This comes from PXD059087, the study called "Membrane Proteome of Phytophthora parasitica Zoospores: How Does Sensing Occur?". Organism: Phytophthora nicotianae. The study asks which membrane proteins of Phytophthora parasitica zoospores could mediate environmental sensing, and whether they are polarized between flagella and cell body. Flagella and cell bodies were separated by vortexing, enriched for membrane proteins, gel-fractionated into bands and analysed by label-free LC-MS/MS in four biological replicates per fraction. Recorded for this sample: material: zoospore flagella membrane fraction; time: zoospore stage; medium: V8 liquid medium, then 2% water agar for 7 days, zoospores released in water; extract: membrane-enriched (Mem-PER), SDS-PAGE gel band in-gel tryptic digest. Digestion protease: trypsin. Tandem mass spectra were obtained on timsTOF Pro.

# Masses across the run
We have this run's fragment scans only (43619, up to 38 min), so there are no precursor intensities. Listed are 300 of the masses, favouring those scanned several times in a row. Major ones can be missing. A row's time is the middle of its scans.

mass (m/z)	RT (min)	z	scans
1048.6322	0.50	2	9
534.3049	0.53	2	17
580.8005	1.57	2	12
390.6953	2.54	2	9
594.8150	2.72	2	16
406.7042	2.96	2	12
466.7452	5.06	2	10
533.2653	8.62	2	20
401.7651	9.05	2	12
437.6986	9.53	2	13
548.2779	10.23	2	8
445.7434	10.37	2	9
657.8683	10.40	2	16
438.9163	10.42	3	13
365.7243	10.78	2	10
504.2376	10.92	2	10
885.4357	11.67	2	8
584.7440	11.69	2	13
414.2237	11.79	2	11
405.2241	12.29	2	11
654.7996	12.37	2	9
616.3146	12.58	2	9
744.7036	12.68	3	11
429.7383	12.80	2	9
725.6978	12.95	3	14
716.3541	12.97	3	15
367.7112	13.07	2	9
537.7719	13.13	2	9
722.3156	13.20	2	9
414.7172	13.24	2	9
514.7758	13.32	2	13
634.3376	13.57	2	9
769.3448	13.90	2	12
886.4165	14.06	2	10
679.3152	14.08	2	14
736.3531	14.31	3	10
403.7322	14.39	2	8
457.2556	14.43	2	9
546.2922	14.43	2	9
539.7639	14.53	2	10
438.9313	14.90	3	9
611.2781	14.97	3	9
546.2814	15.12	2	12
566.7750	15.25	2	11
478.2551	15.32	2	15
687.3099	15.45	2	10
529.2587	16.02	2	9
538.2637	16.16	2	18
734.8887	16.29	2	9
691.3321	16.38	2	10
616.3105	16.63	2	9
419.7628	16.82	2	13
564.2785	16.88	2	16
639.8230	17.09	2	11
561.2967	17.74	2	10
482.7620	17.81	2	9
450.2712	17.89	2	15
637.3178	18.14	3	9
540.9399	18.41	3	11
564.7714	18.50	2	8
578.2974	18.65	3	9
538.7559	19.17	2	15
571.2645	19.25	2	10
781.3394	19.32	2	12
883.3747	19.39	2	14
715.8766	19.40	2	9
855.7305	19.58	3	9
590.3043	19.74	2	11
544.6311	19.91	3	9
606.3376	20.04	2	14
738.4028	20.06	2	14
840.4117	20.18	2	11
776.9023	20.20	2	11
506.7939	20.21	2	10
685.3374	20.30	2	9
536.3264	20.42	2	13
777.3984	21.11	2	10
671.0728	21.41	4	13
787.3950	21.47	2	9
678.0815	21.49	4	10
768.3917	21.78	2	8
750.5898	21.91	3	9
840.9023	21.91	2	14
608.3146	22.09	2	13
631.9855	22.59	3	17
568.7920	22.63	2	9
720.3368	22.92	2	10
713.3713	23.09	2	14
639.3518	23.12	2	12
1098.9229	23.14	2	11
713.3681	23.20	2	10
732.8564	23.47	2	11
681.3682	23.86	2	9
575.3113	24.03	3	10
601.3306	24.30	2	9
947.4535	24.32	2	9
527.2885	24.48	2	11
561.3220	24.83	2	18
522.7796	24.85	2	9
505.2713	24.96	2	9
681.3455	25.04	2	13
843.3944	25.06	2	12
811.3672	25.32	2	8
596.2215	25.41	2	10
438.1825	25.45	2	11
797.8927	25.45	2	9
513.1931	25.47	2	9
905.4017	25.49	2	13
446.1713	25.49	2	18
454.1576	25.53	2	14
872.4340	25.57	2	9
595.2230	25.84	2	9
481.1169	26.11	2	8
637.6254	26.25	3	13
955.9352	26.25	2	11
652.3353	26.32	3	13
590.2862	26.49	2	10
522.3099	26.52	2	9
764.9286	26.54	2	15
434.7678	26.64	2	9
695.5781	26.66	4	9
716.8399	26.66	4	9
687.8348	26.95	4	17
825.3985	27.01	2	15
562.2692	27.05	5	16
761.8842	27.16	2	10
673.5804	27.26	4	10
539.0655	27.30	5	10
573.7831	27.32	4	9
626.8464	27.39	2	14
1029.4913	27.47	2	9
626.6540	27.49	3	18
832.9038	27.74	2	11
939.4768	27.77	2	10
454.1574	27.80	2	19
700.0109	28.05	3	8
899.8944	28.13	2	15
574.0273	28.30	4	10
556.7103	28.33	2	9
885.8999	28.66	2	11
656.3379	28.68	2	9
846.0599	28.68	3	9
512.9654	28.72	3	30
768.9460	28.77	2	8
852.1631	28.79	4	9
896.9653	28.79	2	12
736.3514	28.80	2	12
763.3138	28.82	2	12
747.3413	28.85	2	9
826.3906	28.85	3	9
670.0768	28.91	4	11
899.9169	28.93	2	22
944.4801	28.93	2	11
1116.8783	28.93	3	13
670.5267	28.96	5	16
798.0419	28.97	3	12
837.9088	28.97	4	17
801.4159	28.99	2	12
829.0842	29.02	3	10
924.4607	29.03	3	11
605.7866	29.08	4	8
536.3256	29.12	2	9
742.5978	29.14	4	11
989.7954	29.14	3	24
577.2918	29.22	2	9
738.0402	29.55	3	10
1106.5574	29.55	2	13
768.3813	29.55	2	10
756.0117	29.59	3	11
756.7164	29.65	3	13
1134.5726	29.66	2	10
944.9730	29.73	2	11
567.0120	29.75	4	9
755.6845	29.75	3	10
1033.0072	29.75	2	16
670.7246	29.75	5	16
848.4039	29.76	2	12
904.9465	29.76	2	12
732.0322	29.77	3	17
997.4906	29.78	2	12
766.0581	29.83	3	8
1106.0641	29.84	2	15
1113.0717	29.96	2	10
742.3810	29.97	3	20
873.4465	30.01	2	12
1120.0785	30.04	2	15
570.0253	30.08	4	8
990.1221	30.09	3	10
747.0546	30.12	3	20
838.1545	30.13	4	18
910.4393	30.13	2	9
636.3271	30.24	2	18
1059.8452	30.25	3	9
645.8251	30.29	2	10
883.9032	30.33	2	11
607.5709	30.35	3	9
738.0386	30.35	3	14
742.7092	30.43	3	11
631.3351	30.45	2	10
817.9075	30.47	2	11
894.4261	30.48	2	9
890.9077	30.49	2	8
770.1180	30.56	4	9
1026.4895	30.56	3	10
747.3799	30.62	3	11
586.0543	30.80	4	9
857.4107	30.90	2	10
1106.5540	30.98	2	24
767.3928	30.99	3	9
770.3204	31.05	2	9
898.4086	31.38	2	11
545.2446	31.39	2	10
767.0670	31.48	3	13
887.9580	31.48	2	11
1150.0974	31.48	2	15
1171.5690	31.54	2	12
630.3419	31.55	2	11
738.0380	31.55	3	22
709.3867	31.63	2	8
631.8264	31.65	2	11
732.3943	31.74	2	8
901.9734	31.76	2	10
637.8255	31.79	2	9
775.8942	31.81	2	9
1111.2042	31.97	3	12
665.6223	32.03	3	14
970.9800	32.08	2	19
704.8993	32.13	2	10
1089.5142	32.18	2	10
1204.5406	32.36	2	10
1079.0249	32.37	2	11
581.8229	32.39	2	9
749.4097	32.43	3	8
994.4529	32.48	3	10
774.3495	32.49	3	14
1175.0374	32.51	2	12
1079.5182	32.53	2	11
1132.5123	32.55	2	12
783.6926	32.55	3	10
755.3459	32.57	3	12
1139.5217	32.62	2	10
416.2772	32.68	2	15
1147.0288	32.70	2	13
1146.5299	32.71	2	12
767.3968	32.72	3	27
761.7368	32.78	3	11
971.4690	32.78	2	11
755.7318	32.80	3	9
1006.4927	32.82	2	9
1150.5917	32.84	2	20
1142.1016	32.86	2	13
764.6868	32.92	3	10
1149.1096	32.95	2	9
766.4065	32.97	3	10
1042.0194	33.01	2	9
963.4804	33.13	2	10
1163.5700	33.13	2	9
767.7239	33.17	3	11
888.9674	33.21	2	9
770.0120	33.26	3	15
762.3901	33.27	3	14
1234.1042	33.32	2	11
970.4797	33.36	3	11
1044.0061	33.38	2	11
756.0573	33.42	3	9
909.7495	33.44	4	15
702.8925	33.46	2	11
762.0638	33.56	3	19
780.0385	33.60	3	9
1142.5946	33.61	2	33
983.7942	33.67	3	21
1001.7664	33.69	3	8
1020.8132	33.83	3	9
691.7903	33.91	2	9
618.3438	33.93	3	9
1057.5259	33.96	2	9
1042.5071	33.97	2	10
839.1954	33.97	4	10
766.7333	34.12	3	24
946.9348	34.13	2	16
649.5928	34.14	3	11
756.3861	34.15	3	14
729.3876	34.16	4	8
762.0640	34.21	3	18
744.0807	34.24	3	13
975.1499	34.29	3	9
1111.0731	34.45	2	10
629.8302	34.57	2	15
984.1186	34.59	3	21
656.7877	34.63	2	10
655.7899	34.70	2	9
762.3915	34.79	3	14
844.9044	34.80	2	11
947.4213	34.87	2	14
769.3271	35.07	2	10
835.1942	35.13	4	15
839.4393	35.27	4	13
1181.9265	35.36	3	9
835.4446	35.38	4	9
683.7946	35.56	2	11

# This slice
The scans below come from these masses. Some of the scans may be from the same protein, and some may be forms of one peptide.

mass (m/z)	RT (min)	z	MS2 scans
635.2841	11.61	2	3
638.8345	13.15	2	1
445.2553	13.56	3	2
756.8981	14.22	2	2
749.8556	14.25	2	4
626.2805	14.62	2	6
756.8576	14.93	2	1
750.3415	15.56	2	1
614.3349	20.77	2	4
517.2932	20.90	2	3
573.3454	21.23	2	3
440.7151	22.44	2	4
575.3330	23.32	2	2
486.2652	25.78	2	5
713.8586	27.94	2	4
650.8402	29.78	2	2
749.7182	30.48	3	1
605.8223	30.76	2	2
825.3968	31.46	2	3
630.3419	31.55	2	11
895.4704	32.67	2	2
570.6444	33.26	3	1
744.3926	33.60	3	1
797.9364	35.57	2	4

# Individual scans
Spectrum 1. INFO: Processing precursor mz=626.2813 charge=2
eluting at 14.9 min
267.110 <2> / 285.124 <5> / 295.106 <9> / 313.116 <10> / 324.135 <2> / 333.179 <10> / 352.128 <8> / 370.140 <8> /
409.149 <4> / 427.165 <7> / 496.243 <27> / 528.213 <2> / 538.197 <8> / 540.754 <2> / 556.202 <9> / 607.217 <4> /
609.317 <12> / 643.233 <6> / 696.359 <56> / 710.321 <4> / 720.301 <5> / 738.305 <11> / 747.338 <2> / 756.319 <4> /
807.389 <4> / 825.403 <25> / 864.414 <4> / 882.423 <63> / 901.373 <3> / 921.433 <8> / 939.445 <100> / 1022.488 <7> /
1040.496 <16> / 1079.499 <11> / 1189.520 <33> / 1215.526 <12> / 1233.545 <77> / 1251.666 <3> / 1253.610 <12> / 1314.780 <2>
Identified fragments: 939.445 [y9], 882.423 [y8], 696.359 [y6], 496.243 [y4], 825.403 [y7], 1040.496 [y10], 738.305 [b9-H2O], 1079.499 [y11-H2O], 313.116 [b4], 333.179 [y3], 556.202 [b7], 295.106 [b4-H2O], 370.140 [b5], 538.197 [b7-H2O], 921.433 [y9-H2O], 352.128 [b5-H2O], 1022.488 [y10-H2O], 643.233 [b8], 807.389 [y7-H2O], 756.319 [b9], 409.149 [b6-H2O], 864.414 [y8-H2O], 901.373 [b10-H2O], 540.754 [y11-NH3++]
Leading candidate: GD(-h2o)GTGGESIYGEK
P(correct): 0.65
Lower-ranked matches: GDGT(-h2o)GGESIYGEK 0.20
Same sequence; the site is what is uncertain.

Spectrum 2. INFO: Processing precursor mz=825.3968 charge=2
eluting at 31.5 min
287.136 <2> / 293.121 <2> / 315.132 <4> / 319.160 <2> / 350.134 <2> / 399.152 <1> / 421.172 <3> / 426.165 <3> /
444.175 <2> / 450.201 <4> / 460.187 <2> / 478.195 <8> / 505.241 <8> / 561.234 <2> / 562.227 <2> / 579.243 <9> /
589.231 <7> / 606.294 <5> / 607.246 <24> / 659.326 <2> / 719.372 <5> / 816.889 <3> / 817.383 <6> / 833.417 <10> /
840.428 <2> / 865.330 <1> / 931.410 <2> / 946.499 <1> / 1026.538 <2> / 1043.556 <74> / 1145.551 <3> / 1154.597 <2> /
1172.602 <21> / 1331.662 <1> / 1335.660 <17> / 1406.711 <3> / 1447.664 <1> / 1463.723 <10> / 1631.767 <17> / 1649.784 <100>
Identified fragments: 1649.784 [parent], 1043.556 [y9], 607.246 [b6], 1172.602 [y10], 1335.660 [y11], 833.417 [y7], 1463.723 [y13], 579.243 [a6], 505.241 [y4], 478.195 [b5], 589.231 [b6-H2O], 817.383 [b8], 719.372 [y6], 606.294 [y5], 450.201 [a5], 315.132 [b4], 1406.711 [y12], 421.172 [int EGAY], 816.889 [parent-NH3++], 1145.551 [b11], 931.410 [b9], 287.136 [a4], 659.326 [y11-H2O++], 319.160 [y3], 1154.597 [y10-H2O], 460.187 [b5-H2O], 1026.538 [y9-NH3], 946.499 [y8]
Leading candidate: GEGAYEPINLTWDGK
P(correct): 0.99
Lower-ranked matches: nothing close

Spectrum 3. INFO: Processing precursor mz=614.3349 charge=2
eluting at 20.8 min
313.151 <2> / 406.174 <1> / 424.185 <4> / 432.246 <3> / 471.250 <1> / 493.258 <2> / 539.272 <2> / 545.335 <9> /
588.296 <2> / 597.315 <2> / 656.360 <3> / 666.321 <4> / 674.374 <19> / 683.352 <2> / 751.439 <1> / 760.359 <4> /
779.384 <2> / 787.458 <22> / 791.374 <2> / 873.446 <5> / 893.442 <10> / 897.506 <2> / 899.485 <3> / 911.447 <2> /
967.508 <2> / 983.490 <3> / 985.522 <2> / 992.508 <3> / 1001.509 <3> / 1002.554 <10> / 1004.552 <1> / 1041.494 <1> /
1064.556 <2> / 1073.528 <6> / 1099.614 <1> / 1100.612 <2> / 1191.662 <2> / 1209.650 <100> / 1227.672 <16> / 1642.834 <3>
Identified fragments: 787.458 [y7], 674.374 [y6], 893.442 [b8-H2O], 1002.554 [y9], 545.335 [y5], 424.185 [b4-NH3], 666.321 [b6-NH3], 656.360 [y6-H2O], 432.246 [y4], 992.508 [b9-H2O], 779.384 [b7-NH3], 313.151 [b3], 493.258 [y9-NH3++], 985.522 [y9-NH3], 911.447 [b8], 897.506 [y8-H2O], 471.250 [int LELD], 1099.614 [y10]
Leading candidate: QPSQLELDVAK
P(correct): 0.99
Lower-ranked matches: nothing close

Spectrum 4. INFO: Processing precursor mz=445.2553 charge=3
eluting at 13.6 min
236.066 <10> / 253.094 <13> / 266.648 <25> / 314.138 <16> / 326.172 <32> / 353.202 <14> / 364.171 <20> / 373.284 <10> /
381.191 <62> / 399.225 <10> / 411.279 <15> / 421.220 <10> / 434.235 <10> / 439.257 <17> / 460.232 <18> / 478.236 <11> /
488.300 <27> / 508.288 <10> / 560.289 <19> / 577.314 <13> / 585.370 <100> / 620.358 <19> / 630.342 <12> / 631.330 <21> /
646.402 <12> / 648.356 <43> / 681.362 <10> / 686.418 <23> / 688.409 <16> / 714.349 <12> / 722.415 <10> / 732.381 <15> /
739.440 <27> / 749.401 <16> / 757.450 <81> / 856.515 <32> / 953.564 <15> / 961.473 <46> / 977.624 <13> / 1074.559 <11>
Identified fragments: 585.370 [y5], 757.450 [y7], 381.191 [b3], 961.473 [b9], 648.356 [b6], 856.515 [y8], 326.172 [int PDI], 488.300 [y4], 739.440 [y7-H2O], 686.418 [y6], 631.330 [b6-NH3], 364.171 [b3-NH3], 620.358 [a6], 560.289 [b5-NH3], 460.232 [b4-H2O], 439.257 [parent-H2O+++], 749.401 [b7], 314.138 [int TPD], 953.564 [y9], 732.381 [b7-NH3], 353.202 [a3], 577.314 [b5], 253.094 [int DH], 630.342 [b6-H2O], 478.236 [b4], 1074.559 [b10], 373.284 [y3]
Leading candidate: KDHPVATPDILK
P(correct): 0.99
Lower-ranked matches: nothing close

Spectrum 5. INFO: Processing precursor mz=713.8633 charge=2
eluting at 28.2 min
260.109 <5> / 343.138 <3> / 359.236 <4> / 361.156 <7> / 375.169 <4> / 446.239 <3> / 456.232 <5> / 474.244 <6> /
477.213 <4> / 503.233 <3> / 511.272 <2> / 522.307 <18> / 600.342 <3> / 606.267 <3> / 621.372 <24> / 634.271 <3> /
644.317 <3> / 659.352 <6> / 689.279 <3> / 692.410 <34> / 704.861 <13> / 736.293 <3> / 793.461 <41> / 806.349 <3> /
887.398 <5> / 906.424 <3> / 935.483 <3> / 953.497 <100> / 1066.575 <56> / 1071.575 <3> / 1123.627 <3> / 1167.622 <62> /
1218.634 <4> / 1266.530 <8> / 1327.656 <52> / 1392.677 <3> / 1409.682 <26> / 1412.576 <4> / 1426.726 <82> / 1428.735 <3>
Identified fragments: 953.497 [y8], 1426.726 [parent], 1167.622 [y10], 1066.575 [y9], 1327.656 [y11], 793.461 [y7], 692.410 [y6], 621.372 [y5], 522.307 [y4], 704.861 [parent-H2O++], 361.156 [b3], 474.244 [b4], 456.232 [b4-H2O], 260.109 [b2], 375.169 [int C(cam)TL], 359.236 [y3], 935.483 [y8-H2O], 806.349 [b7], 634.271 [b5], 343.138 [b3-H2O]
Leading candidate: VC(cam)TLC(cam)TAVYLAR
P(correct): 0.99
Lower-ranked matches: nothing close

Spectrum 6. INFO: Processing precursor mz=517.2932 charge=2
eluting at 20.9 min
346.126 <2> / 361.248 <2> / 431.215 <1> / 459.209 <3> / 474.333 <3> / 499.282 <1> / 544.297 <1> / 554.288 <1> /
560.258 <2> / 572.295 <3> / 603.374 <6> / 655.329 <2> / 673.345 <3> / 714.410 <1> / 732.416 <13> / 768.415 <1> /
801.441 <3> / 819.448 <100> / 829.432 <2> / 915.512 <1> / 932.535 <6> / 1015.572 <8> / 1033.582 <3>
Identified fragments: 819.448 [y7], 732.416 [y6], 932.535 [y8], 603.374 [y5], 1033.582 [parent], 673.345 [b6], 459.209 [int LSEE], 801.441 [y7-H2O], 474.333 [y4], 560.258 [b5], 361.248 [y3], 346.126 [int SEE], 655.329 [b6-H2O], 431.215 [b4], 915.512 [y8-NH3], 768.415 [b7-H2O], 714.410 [y6-H2O]
Leading candidate: TLSEEILTK
P(correct): 0.99
Lower-ranked matches: nothing close

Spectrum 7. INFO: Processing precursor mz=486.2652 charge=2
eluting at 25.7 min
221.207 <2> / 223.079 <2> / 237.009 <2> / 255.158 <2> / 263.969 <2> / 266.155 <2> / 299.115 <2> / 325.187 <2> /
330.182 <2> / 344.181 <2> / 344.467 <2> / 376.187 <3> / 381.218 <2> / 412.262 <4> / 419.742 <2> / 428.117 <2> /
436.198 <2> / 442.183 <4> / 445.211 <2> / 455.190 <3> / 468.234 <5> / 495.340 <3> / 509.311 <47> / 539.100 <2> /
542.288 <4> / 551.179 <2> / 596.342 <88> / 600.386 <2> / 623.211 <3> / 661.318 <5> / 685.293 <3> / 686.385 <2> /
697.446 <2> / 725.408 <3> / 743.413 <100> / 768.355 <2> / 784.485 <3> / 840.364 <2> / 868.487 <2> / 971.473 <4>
Identified fragments: 743.413 [y7], 596.342 [y6], 509.311 [y5], 412.262 [y4], 725.408 [y7-H2O], 376.187 [b3], 419.742 [y8-H2O++], 445.211 [b4-H2O], 255.158 [y5++]
Leading candidate: DLFSPPAPK
P(correct): 0.98
Lower-ranked matches: nothing close

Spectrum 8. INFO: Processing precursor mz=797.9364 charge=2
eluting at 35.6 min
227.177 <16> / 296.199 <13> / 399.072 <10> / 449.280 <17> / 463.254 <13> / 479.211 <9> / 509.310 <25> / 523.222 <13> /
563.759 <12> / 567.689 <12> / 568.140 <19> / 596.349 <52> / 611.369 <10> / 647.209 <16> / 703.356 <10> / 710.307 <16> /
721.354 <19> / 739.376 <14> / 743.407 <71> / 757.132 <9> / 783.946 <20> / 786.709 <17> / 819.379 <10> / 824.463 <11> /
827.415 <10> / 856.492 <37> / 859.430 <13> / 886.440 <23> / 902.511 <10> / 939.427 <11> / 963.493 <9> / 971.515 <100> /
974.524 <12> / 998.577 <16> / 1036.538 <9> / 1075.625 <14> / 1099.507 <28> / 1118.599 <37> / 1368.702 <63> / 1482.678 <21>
Against scan 7, this peptide measures about 623.34 Da heavier. The peaks in common include that scan's y5, y6 and y7.
Identified fragments: 971.515 [y9], 743.407 [y7], 1368.702 [y12], 596.349 [y6], 1118.599 [y10], 856.492 [y8], 509.310 [y5], 721.354 [b6-H2O], 227.177 [b2], 739.376 [b6], 296.199 [b3-H2O]
Leading candidate: LISYFDLFSPPAPK
P(correct): 0.99
Lower-ranked matches: nothing close

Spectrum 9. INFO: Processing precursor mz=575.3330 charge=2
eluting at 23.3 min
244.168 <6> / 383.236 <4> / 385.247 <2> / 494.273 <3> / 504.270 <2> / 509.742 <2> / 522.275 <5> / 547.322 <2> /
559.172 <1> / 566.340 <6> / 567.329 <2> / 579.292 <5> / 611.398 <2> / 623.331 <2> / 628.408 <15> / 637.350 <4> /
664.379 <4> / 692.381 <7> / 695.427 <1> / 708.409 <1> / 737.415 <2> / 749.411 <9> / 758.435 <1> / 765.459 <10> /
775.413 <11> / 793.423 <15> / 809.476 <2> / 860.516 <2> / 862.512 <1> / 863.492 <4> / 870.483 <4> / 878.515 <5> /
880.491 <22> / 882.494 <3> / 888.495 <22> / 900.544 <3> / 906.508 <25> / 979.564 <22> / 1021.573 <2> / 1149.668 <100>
Identified fragments: 1149.668 [parent], 906.508 [b9], 888.495 [b9-H2O], 979.564 [y9], 880.491 [y8], 793.423 [b8], 628.408 [y6], 775.413 [b8-H2O], 765.459 [y7], 692.381 [b7], 244.168 [y2], 566.340 [parent-H2O++], 579.292 [b6], 522.275 [b5], 878.515 [a9], 664.379 [a7], 383.236 [y7++], 494.273 [a5], 385.247 [int GLTL]
Leading candidate: GLVDHGLTLPK
P(correct): 0.99
Lower-ranked matches: nothing close

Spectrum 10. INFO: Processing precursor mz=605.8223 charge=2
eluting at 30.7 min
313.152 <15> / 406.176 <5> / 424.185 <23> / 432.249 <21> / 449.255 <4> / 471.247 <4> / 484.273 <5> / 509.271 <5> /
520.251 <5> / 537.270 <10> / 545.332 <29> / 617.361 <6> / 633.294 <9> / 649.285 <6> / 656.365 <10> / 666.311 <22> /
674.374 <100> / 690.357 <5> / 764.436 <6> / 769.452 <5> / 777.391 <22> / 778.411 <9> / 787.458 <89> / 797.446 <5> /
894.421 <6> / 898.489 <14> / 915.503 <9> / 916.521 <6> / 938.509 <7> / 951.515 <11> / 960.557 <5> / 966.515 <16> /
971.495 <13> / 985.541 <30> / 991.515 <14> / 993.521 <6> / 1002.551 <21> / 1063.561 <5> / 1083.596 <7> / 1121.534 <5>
Compared with scan 3, this peptide measures about 17.03 Da lighter. Recurring here: scan 3's y4, y5, y6, y7 and y9. Moved by the same mass: scan 3's b8 to 894.421.
Identified fragments: 674.374 [y6], 787.458 [y7], 545.332 [y5], 424.185 [b4], 666.311 [b6], 432.249 [y4], 1002.551 [y9], 313.152 [int PSQ], 898.489 [y8-NH3], 656.365 [y6-H2O], 537.270 [b5], 894.421 [b8], 649.285 [b6-NH3], 769.452 [y7-H2O], 509.271 [a5], 406.176 [b4-H2O], 471.247 [int LELD], 449.255 [y8-H2O++]
Leading candidate: (pyro)-QPSQLELDVAK
P(correct): 0.99
Lower-ranked matches: nothing close

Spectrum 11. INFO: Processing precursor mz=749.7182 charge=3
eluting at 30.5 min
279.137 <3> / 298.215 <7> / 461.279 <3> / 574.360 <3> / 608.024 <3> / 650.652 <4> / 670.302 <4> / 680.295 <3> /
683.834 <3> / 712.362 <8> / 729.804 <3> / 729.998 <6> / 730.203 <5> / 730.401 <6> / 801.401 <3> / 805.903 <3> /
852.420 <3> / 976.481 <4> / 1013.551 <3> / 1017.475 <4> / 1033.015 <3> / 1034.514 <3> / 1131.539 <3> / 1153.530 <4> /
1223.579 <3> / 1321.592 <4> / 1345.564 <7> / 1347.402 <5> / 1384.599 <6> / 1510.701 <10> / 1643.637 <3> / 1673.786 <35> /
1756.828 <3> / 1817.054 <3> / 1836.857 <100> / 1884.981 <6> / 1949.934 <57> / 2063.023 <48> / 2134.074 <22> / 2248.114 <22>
Identified fragments: 1836.857 [y16], 1949.934 [y17], 2063.023 [y18], 1673.786 [y15], 2134.074 [y19], 1510.701 [y14], 712.362 [y13++], 298.215 [b3], 650.652 [y17+++], 461.279 [int AIIY], 574.360 [b5], 852.420 [y8]
Leading candidate: IAIIYYSTYGHIATM(ox)AESVK
P(correct): 0.90
Lower-ranked matches: nothing close

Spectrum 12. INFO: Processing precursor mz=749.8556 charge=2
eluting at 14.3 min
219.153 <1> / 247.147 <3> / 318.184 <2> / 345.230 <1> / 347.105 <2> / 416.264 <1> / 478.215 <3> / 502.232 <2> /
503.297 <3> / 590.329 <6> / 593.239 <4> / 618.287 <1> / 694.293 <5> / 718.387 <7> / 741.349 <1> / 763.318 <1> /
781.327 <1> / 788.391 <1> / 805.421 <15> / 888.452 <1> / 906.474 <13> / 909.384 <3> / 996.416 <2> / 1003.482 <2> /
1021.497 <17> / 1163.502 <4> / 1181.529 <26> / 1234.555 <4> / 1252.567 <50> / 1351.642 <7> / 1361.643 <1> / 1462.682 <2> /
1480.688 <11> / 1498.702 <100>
Identified fragments: 1498.702 [parent], 1252.567 [y12], 1181.529 [y11], 1021.497 [y10], 805.421 [y8], 906.474 [y9], 718.387 [y7], 1351.642 [y13], 590.329 [y6], 694.293 [b6], 1234.555 [y12-H2O], 593.239 [b5], 503.297 [y5], 478.215 [b4], 247.147 [b2], 909.384 [b8], 318.184 [b3], 996.416 [b9], 347.105 [int AC(cam)D], 1003.482 [y10-H2O], 345.230 [y3], 741.349 [parent-NH3++], 416.264 [y4], 888.452 [y9-H2O], 219.153 [a2], 781.327 [b7], 763.318 [b7-H2O], 788.391 [y8-NH3]
Leading candidate: FVAC(cam)DTSQSSAGLR
P(correct): 0.99
Lower-ranked matches: nothing close

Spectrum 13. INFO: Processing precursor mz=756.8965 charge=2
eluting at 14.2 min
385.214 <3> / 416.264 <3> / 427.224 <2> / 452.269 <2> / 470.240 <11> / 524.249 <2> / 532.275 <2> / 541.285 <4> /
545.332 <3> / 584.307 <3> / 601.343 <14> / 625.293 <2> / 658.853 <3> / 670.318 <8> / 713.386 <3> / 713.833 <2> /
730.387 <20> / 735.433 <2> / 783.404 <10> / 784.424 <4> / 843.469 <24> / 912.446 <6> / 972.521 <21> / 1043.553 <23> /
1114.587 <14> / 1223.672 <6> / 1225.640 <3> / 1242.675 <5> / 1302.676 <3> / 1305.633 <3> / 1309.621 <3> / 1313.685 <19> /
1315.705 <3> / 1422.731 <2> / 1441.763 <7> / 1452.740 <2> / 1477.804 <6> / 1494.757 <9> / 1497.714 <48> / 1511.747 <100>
Identified fragments: 843.469 [y8], 1043.553 [y10], 972.521 [y9], 730.387 [y7], 1313.685 [y13], 1114.587 [y11], 601.343 [y6], 470.240 [b5], 783.404 [b8], 670.318 [b7], 912.446 [b9], 416.264 [y4], 524.249 [b6-NH3]
Leading candidate: AQAQAAEIEGQAAVR
P(correct): 0.99
Lower-ranked matches: nothing close

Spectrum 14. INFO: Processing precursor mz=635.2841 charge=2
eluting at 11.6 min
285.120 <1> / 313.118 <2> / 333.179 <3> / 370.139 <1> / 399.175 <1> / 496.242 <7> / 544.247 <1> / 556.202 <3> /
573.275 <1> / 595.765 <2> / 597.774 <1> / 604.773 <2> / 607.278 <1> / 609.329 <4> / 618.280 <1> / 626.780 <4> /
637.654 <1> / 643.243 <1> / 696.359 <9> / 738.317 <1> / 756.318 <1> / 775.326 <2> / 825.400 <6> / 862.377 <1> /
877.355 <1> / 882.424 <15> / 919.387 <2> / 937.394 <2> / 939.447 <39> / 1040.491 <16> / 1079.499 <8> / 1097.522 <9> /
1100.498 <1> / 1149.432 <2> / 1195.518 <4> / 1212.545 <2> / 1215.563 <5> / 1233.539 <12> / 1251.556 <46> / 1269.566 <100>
Identified fragments: 1269.566 [parent], 939.447 [y9], 1040.491 [y10], 882.424 [y8], 696.359 [y6], 1097.522 [y11], 1079.499 [y11-H2O], 496.242 [y4], 825.400 [y7], 609.329 [y5], 1195.518 [y12-NH3], 556.202 [b7-H2O], 333.179 [y3], 919.387 [b10-H2O], 1212.545 [y12], 313.118 [b4-H2O], 937.394 [b10], 597.774 [y12-H2O++], 370.139 [b5-H2O], 756.318 [b9-H2O]
Leading candidate: GDGTGGESIYGEK
P(correct): 0.99
Lower-ranked matches: nothing close

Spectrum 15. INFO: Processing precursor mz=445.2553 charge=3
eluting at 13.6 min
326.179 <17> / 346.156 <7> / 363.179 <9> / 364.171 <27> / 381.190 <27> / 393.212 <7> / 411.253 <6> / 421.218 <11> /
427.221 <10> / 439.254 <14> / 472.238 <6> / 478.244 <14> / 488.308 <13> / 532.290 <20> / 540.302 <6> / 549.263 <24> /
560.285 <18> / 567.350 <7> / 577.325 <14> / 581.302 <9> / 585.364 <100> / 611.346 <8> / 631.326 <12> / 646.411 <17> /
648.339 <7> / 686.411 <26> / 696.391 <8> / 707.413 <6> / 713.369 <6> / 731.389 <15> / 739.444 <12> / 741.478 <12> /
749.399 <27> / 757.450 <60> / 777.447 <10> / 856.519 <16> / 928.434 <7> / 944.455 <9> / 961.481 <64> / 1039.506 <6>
The same precursor as scan 4 and at about the same time. Recurring here: scan 4's b4, b7, b9, y4, y5, y6, y7 and y8.
Identified fragments: 585.364 [y5], 961.481 [b9], 757.450 [y7], 381.190 [b3], 749.399 [b7], 686.411 [y6], 560.285 [b5-NH3], 856.519 [y8], 731.389 [b7-H2O], 478.244 [b4], 439.254 [parent-H2O+++], 488.308 [y4], 631.326 [b6-NH3], 739.444 [y7-H2O], 427.221 [int TPDI], 944.455 [b9-NH3], 363.179 [b3-H2O], 567.350 [y5-H2O], 472.238 [b9-H2O++]
Leading candidate: KDHPVATPDILK
P(correct): 0.99
Lower-ranked matches: nothing close

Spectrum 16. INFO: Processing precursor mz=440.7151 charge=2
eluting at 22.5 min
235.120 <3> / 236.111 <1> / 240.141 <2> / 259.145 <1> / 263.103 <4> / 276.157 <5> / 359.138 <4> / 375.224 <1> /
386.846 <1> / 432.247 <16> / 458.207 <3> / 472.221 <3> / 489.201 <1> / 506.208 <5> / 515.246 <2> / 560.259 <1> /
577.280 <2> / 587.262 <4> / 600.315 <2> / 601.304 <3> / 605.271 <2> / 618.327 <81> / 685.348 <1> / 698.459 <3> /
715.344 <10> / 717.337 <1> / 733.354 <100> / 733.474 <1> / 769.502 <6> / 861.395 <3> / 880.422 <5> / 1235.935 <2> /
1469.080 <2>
Identified fragments: 733.354 [y6], 618.327 [y5], 432.247 [y4], 715.344 [y6-H2O], 276.157 [y2], 506.208 [b4], 880.422 [parent], 587.262 [b5-H2O], 263.103 [b2], 359.138 [int DWG], 601.304 [y5-NH3], 458.207 [int DWGV], 472.221 [int WGVE], 605.271 [b5], 600.315 [y5-H2O], 577.280 [a5], 375.224 [y3]
Leading candidate: FDWGVEK
P(correct): 0.99
Lower-ranked matches: nothing close

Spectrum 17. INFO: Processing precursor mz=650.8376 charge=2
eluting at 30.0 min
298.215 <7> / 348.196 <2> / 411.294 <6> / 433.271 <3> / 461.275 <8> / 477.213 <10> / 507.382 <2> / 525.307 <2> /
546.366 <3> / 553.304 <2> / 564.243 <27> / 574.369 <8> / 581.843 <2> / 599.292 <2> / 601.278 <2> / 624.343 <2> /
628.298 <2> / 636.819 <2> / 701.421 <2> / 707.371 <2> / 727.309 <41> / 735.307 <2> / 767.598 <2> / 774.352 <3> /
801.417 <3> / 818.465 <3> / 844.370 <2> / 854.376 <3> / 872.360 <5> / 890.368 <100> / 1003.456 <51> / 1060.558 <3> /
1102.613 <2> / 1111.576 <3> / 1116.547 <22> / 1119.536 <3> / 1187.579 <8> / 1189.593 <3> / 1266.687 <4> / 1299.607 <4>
Relative to scan 11, the neutral mass is about 946.47 Da lighter. Shared peaks include scan 11's b3 and b5. Shifted by that mass: that scan's y14 to 564.243 (y5 here), y15 to 727.309 (y6 here), y16 to 890.368 (y7 here), y17 to 1003.456 (y8 here), y18 to 1116.547 (y9 here).
Identified fragments: 890.368 [y7], 1003.456 [y8], 727.309 [y6], 564.243 [y5], 1116.547 [y9], 477.213 [y4], 461.275 [int AIIY], 1187.579 [y10], 574.369 [b5], 298.215 [b3], 411.294 [b4], 872.360 [y7-H2O], 546.366 [a5], 553.304 [int IIYY]
Leading candidate: IAIIYYSTYGH
P(correct): 0.99
Lower-ranked matches: nothing close

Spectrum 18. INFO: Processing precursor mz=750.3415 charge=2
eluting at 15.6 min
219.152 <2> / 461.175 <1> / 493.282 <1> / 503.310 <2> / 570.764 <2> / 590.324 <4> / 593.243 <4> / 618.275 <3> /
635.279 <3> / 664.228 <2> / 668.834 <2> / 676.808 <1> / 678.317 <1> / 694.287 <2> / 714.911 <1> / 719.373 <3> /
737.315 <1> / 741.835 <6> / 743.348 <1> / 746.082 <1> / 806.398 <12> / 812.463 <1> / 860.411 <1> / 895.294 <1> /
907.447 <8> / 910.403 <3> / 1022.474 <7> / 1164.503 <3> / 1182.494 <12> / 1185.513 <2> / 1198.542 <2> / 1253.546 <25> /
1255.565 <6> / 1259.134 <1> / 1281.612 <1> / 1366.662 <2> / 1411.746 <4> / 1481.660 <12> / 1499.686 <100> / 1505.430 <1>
Against scan 12, this peptide measures about 0.97 Da heavier. Recurring here: scan 12's b5, b6 and y6. Moved by the same mass: scan 12's y7 to 719.373, y8 to 806.398, y9 to 907.447, y10 to 1022.474, y11 to 1182.494.
Identified fragments: 1499.686 [parent], 1253.546 [y12], 806.398 [y8], 1182.494 [y11], 907.447 [y9], 1022.474 [y10], 741.835 [parent-NH3++], 590.324 [y6], 593.243 [b5], 1164.503 [y11-H2O], 618.275 [y12-H2O++], 719.373 [y7], 219.152 [a2], 694.287 [b6], 676.808 [y13++]
Leading candidate: FVAC(cam)DTSQ(deam)SSAGLR
P(correct): 0.99
Lower-ranked matches: nothing close

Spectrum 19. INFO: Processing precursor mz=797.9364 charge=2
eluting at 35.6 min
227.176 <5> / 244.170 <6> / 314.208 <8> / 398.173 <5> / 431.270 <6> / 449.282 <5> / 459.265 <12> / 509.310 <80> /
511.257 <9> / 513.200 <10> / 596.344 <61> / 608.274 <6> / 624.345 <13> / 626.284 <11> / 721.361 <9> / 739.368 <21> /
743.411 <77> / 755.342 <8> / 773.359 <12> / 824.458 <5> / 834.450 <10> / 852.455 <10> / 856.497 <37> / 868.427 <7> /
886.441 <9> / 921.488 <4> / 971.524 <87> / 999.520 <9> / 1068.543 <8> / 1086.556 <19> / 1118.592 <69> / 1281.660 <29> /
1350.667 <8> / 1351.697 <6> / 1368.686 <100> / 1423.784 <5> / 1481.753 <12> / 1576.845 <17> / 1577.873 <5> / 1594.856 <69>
Same precursor as scan 8 and at about the same time. The peaks in common include that scan's b6, y5, y6, y7, y8, y9, y10 and y12.
Identified fragments: 1368.686 [y12], 971.524 [y9], 509.310 [y5], 743.411 [y7], 1118.592 [y10], 1594.856 [parent], 596.344 [y6], 856.497 [y8], 1281.660 [y11], 739.368 [b6], 1086.556 [b9], 624.345 [b5], 459.265 [b4-H2O], 852.455 [b7], 834.450 [b7-H2O], 513.200 [int SYFD], 999.520 [b8], 721.361 [b6-H2O], 511.257 [int ISYF], 1350.667 [y12-H2O], 314.208 [b3], 1068.543 [b9-H2O], 244.170 [y2], 1351.697 [b12], 824.458 [a7], 227.176 [b2], 398.173 [int SYF]
Leading candidate: LISYFDLFSPPAPK
P(correct): 0.99
Lower-ranked matches: nothing close

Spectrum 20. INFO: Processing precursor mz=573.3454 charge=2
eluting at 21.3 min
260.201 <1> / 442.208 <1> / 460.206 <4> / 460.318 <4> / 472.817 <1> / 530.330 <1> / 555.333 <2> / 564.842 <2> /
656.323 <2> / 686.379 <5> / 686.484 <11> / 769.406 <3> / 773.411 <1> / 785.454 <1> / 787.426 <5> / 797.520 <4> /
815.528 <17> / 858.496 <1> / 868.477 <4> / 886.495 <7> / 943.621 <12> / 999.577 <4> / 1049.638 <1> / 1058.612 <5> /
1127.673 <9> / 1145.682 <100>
Identified fragments: 1145.682 [parent], 815.528 [y7], 943.621 [y8], 686.484 [y6], 886.495 [b8], 787.426 [b7], 686.379 [b6], 868.477 [b8-H2O], 999.577 [b9], 460.206 [b4], 460.318 [y4], 797.520 [y7-H2O], 769.406 [b7-H2O], 260.201 [y2], 858.496 [a8]
Leading candidate: SDKEILTVLK
P(correct): 0.99
Lower-ranked matches: nothing close

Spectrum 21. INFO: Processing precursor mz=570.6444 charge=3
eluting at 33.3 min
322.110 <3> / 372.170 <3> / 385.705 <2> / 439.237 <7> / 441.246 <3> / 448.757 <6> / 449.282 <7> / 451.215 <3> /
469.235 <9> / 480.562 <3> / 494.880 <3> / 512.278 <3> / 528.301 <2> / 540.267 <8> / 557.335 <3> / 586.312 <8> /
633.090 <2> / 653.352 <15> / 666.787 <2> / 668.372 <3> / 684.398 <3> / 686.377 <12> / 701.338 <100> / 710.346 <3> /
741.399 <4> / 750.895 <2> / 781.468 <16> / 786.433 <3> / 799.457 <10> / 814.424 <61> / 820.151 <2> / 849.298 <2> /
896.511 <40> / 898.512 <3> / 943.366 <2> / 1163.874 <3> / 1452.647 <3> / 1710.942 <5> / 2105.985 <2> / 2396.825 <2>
Identified fragments: 701.338 [b6], 814.424 [b7], 896.511 [y8], 653.352 [int PLEEAL], 686.377 [y6], 799.457 [y7], 540.267 [int PLEEA], 586.312 [b5], 439.237 [b4], 448.757 [y8++], 786.433 [a7], 557.335 [y5]
Leading candidate: RNPAFDIPLEEALKP
P(correct): 0.99
Lower-ranked matches: nothing close

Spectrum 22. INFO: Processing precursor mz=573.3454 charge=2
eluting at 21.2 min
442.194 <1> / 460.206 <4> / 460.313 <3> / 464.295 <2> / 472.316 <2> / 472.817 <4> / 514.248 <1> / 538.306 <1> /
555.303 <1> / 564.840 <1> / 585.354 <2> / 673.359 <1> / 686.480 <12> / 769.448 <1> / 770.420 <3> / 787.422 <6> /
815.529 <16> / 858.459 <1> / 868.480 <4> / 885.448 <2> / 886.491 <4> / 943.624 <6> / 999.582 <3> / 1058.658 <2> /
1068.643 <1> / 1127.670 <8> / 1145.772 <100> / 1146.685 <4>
The same precursor as scan 20 and at about the same time. Shared peaks include that scan's b4, b7, b8, b9, y4, y6, y7 and y8.
Identified fragments: 815.529 [y7], 686.480 [y6], 787.422 [b7], 943.624 [y8], 868.480 [b8-H2O], 460.206 [b4], 886.491 [b8], 460.313 [y4], 999.582 [b9], 1058.658 [y9], 472.316 [y8++], 564.840 [parent-NH3++], 442.194 [b4-H2O]
Leading candidate: SDKEILTVLK
P(correct): 0.99
Lower-ranked matches: nothing close

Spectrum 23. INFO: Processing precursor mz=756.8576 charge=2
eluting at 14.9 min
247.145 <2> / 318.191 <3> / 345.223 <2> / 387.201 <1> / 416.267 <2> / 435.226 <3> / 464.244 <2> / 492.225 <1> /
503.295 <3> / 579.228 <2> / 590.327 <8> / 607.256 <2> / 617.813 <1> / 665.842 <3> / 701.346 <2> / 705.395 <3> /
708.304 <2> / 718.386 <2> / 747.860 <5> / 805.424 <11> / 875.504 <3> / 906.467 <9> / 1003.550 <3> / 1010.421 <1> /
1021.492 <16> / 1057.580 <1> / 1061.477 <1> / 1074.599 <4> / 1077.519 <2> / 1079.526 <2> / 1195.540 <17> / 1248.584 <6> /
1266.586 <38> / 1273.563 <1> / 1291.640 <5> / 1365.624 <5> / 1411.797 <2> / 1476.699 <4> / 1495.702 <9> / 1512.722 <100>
Relative to scan 12, the neutral mass is about 14.00 Da heavier. Shared peaks include that scan's y3, y4, y5, y6, y7, y8, y9 and y10. Moved by the same mass: scan 12's b4 to 492.225, b5 to 607.256, b6 to 708.304, b9 to 1010.421, y11 to 1195.540.
Identified fragments: 1512.722 [parent], 1266.586 [y12], 1195.540 [y11], 1021.492 [y10], 805.424 [y8], 906.467 [y9], 590.327 [y6], 747.860 [parent-H2O++], 503.295 [y5], 607.256 [b5], 718.386 [y7], 345.223 [y3], 247.145 [b2], 708.304 [b6], 416.267 [y4], 1010.421 [b9], 492.225 [b4]
Leading candidate: FVAC(pam)DTSQSSAGLR
P(correct): 0.90
Lower-ranked matches: nothing close

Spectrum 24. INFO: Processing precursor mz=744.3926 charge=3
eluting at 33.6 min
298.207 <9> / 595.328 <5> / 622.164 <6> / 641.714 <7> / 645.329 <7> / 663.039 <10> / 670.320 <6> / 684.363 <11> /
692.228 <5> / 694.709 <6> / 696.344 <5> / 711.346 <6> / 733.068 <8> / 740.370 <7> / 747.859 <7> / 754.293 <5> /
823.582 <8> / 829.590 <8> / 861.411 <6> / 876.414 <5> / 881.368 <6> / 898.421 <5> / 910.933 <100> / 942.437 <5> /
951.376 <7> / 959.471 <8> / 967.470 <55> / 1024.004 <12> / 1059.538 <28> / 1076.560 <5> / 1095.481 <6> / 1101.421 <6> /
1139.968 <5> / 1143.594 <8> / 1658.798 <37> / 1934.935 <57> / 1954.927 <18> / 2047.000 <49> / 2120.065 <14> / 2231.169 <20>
Identified fragments: 910.933 [y16++], 967.470 [y17++], 2047.000 [y18], 1059.538 [y19++], 1024.004 [y18++], 298.207 [b3], 1143.594 [y11], 747.859 [y14++]
Leading candidate: IAIIYYSTYGHIATMAESVK
P(correct): 0.90
Lower-ranked matches: nothing close

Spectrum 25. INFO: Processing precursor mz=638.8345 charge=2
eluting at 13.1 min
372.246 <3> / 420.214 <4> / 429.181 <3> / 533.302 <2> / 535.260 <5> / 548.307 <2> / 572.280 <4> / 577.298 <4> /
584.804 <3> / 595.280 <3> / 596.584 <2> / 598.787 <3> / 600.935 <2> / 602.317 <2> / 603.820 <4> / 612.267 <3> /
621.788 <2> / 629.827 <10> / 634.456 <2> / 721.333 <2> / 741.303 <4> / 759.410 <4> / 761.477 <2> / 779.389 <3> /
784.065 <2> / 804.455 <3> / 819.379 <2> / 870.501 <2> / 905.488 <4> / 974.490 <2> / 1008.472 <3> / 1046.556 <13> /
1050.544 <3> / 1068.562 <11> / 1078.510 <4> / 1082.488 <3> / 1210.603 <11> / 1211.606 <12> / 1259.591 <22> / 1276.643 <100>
Identified fragments: 1068.562 [y10], 629.827 [parent-H2O++], 420.214 [y4], 905.488 [y9], 1050.544 [y10-H2O], 804.455 [y8], 533.302 [y5]
Leading candidate: AHYTGTLLDGTK
P(correct): 0.90
Lower-ranked matches: nothing close

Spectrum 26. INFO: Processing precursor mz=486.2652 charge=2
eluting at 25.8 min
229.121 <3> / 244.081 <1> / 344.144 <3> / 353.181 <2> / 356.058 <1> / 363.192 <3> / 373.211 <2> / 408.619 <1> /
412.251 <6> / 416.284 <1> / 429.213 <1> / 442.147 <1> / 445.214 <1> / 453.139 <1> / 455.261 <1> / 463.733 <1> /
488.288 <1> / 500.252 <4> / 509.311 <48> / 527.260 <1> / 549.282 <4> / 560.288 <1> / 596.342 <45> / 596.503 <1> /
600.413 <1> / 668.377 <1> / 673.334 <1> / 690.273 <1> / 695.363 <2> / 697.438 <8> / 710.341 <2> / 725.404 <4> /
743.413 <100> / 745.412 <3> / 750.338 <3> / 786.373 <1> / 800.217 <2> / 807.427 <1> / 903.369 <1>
Same precursor as scan 7 and at about the same time. The peaks in common include that scan's y4, y5, y6 and y7.
Identified fragments: 743.413 [y7], 509.311 [y5], 596.342 [y6], 412.251 [y4], 725.404 [y7-H2O], 229.121 [b2], 353.181 [int SPPA], 429.213 [int FSPP], 445.214 [b4-H2O]
Leading candidate: DLFSPPAPK
P(correct): 0.99
Lower-ranked matches: nothing close

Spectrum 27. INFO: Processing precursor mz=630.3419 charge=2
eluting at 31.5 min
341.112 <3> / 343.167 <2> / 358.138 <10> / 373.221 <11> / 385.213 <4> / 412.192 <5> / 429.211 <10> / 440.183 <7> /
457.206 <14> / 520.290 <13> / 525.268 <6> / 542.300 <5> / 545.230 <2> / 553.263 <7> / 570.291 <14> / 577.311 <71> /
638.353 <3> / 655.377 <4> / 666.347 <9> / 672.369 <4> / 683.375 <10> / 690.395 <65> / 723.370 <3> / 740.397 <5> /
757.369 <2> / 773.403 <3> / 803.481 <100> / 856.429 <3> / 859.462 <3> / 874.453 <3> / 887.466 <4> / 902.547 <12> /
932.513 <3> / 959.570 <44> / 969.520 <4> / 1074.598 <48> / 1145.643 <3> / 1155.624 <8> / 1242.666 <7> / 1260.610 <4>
Identified fragments: 803.481 [y7], 577.311 [y5], 690.395 [y6], 1074.598 [y10], 959.570 [y9], 570.291 [b6], 457.206 [b5], 520.290 [y4], 902.547 [y8], 373.221 [y3], 429.211 [a5], 683.375 [b7], 358.138 [b4], 666.347 [b7-NH3], 553.263 [b6-NH3], 440.183 [b5-NH3], 740.397 [b8], 887.466 [b9], 655.377 [a7], 385.213 [int DGVL], 1145.643 [y11], 341.112 [b4-NH3], 723.370 [b8-NH3]
Leading candidate: NADGVLLGFPTR
P(correct): 0.99
Lower-ranked matches: nothing close

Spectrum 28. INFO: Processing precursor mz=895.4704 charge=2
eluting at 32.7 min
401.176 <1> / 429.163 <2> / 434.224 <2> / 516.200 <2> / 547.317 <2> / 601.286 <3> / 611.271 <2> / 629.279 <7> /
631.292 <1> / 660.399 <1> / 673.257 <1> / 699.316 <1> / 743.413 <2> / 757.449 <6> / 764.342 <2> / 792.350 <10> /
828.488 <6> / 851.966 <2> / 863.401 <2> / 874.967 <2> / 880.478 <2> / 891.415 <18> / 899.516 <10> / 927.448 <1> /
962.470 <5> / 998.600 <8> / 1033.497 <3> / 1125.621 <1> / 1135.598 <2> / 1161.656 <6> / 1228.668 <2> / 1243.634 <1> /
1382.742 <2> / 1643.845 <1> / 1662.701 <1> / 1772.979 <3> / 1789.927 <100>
Identified fragments: 891.415 [b8], 899.516 [y9], 792.350 [b7], 998.600 [y10], 629.279 [b6], 1161.656 [y11], 757.449 [y7], 828.488 [y8], 962.470 [b9], 1033.497 [b10], 601.286 [a6], 434.224 [y4], 516.200 [b5], 851.966 [y16++], 547.317 [y5], 611.271 [b6-H2O], 429.163 [int PESD], 1643.845 [b16], 1243.634 [b12], 660.399 [y6], 401.176 [b4]
Leading candidate: SPESDIYVAAPIIEASK
P(correct): 0.99
Lower-ranked matches: nothing close

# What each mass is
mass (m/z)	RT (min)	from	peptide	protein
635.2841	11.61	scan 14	GDGTGGESIYGEK	peptidylprolyl isomerase (A0A0W8D189)
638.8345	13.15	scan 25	AHYTGTLLDGTK	peptidylprolyl isomerase (A0A0W8D189)
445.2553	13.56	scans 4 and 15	KDHPVATPDILK	Flavoprotein YCP4 (A0A0W8D2L9)
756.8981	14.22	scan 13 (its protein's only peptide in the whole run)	AQAQAAEIEGQAAVR	Major vault protein (W2MJK5) (rests on one peptide)
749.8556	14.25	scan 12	FVAC(cam)DTSQSSAGLR	Histone-lysine N-methyltransferase (W2N658)
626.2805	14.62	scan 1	GD(-h2o)GTGGESIYGEK (site uncertain)	peptidylprolyl isomerase (A0A0W8D189)
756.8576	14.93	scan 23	FVAC(pam)DTSQSSAGLR	Histone-lysine N-methyltransferase (W2N658)
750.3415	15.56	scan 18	FVAC(cam)DTSQ(deam)SSAGLR	Histone-lysine N-methyltransferase (W2N658)
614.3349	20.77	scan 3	QPSQLELDVAK	Flavoprotein YCP4 (A0A0W8D2L9)
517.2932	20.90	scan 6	TLSEEILTK	Flavoprotein YCP4 (A0A0W8D2L9)
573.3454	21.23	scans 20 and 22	SDKEILTVLK	Histone-lysine N-methyltransferase (W2N658)
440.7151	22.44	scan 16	FDWGVEK	Histone-lysine N-methyltransferase (W2N658)
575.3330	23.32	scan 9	GLVDHGLTLPK	Histone-lysine N-methyltransferase (W2N658)
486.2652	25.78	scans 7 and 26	DLFSPPAPK	Uncharacterized protein (W2L5V4)
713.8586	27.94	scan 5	VC(cam)TLC(cam)TAVYLAR	Uncharacterized protein (W2L5V4)
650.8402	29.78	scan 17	IAIIYYSTYGH	Flavoprotein YCP4 (A0A0W8D2L9)
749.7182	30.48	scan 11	IAIIYYSTYGHIATM(ox)AESVK	Flavoprotein YCP4 (A0A0W8D2L9)
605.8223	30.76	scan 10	(pyro)-QPSQLELDVAK	Flavoprotein YCP4 (A0A0W8D2L9)
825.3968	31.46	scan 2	GEGAYEPINLTWDGK	Histone-lysine N-methyltransferase (W2N658)
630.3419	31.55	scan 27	NADGVLLGFPTR	Flavoprotein YCP4 (A0A0W8D2L9)
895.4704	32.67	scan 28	SPESDIYVAAPIIEASK	Histone-lysine N-methyltransferase (W2N658)
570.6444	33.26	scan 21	RNPAFDIPLEEALKP	Histone-lysine N-methyltransferase (W2N658)
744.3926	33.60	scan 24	IAIIYYSTYGHIATMAESVK	Flavoprotein YCP4 (A0A0W8D2L9)
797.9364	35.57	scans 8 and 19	LISYFDLFSPPAPK	Uncharacterized protein (W2L5V4)

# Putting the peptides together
- Scans 1, 14 and 25: 2 peptides of peptidylprolyl isomerase (AM587_10012522, A0A0W8D189). These scans cover residues 39-50 and 381-393 of its 478 residues.
- Scans 2, 9, 12, 16, 18, 20, 21, 22, 23 and 28: 7 peptides of Histone-lysine N-methyltransferase (AM587_10011003, W2N658). These scans cover residues 16-29, 64-70, 78-130 and 134-148 of its 148 residues.
- Scans 3, 4, 6, 10, 11, 15, 17, 24 and 27: 6 peptides of Flavoprotein YCP4 (AM587_10016626, A0A0W8D2L9). These scans cover residues 663-682, 701-709, 716-739 and 834-844 of its 859 residues.
- Scans 5, 7, 8, 19 and 26: 3 peptides of Uncharacterized protein (AM587_10015371, W2L5V4). These scans cover residues 70-95 of its 99 residues.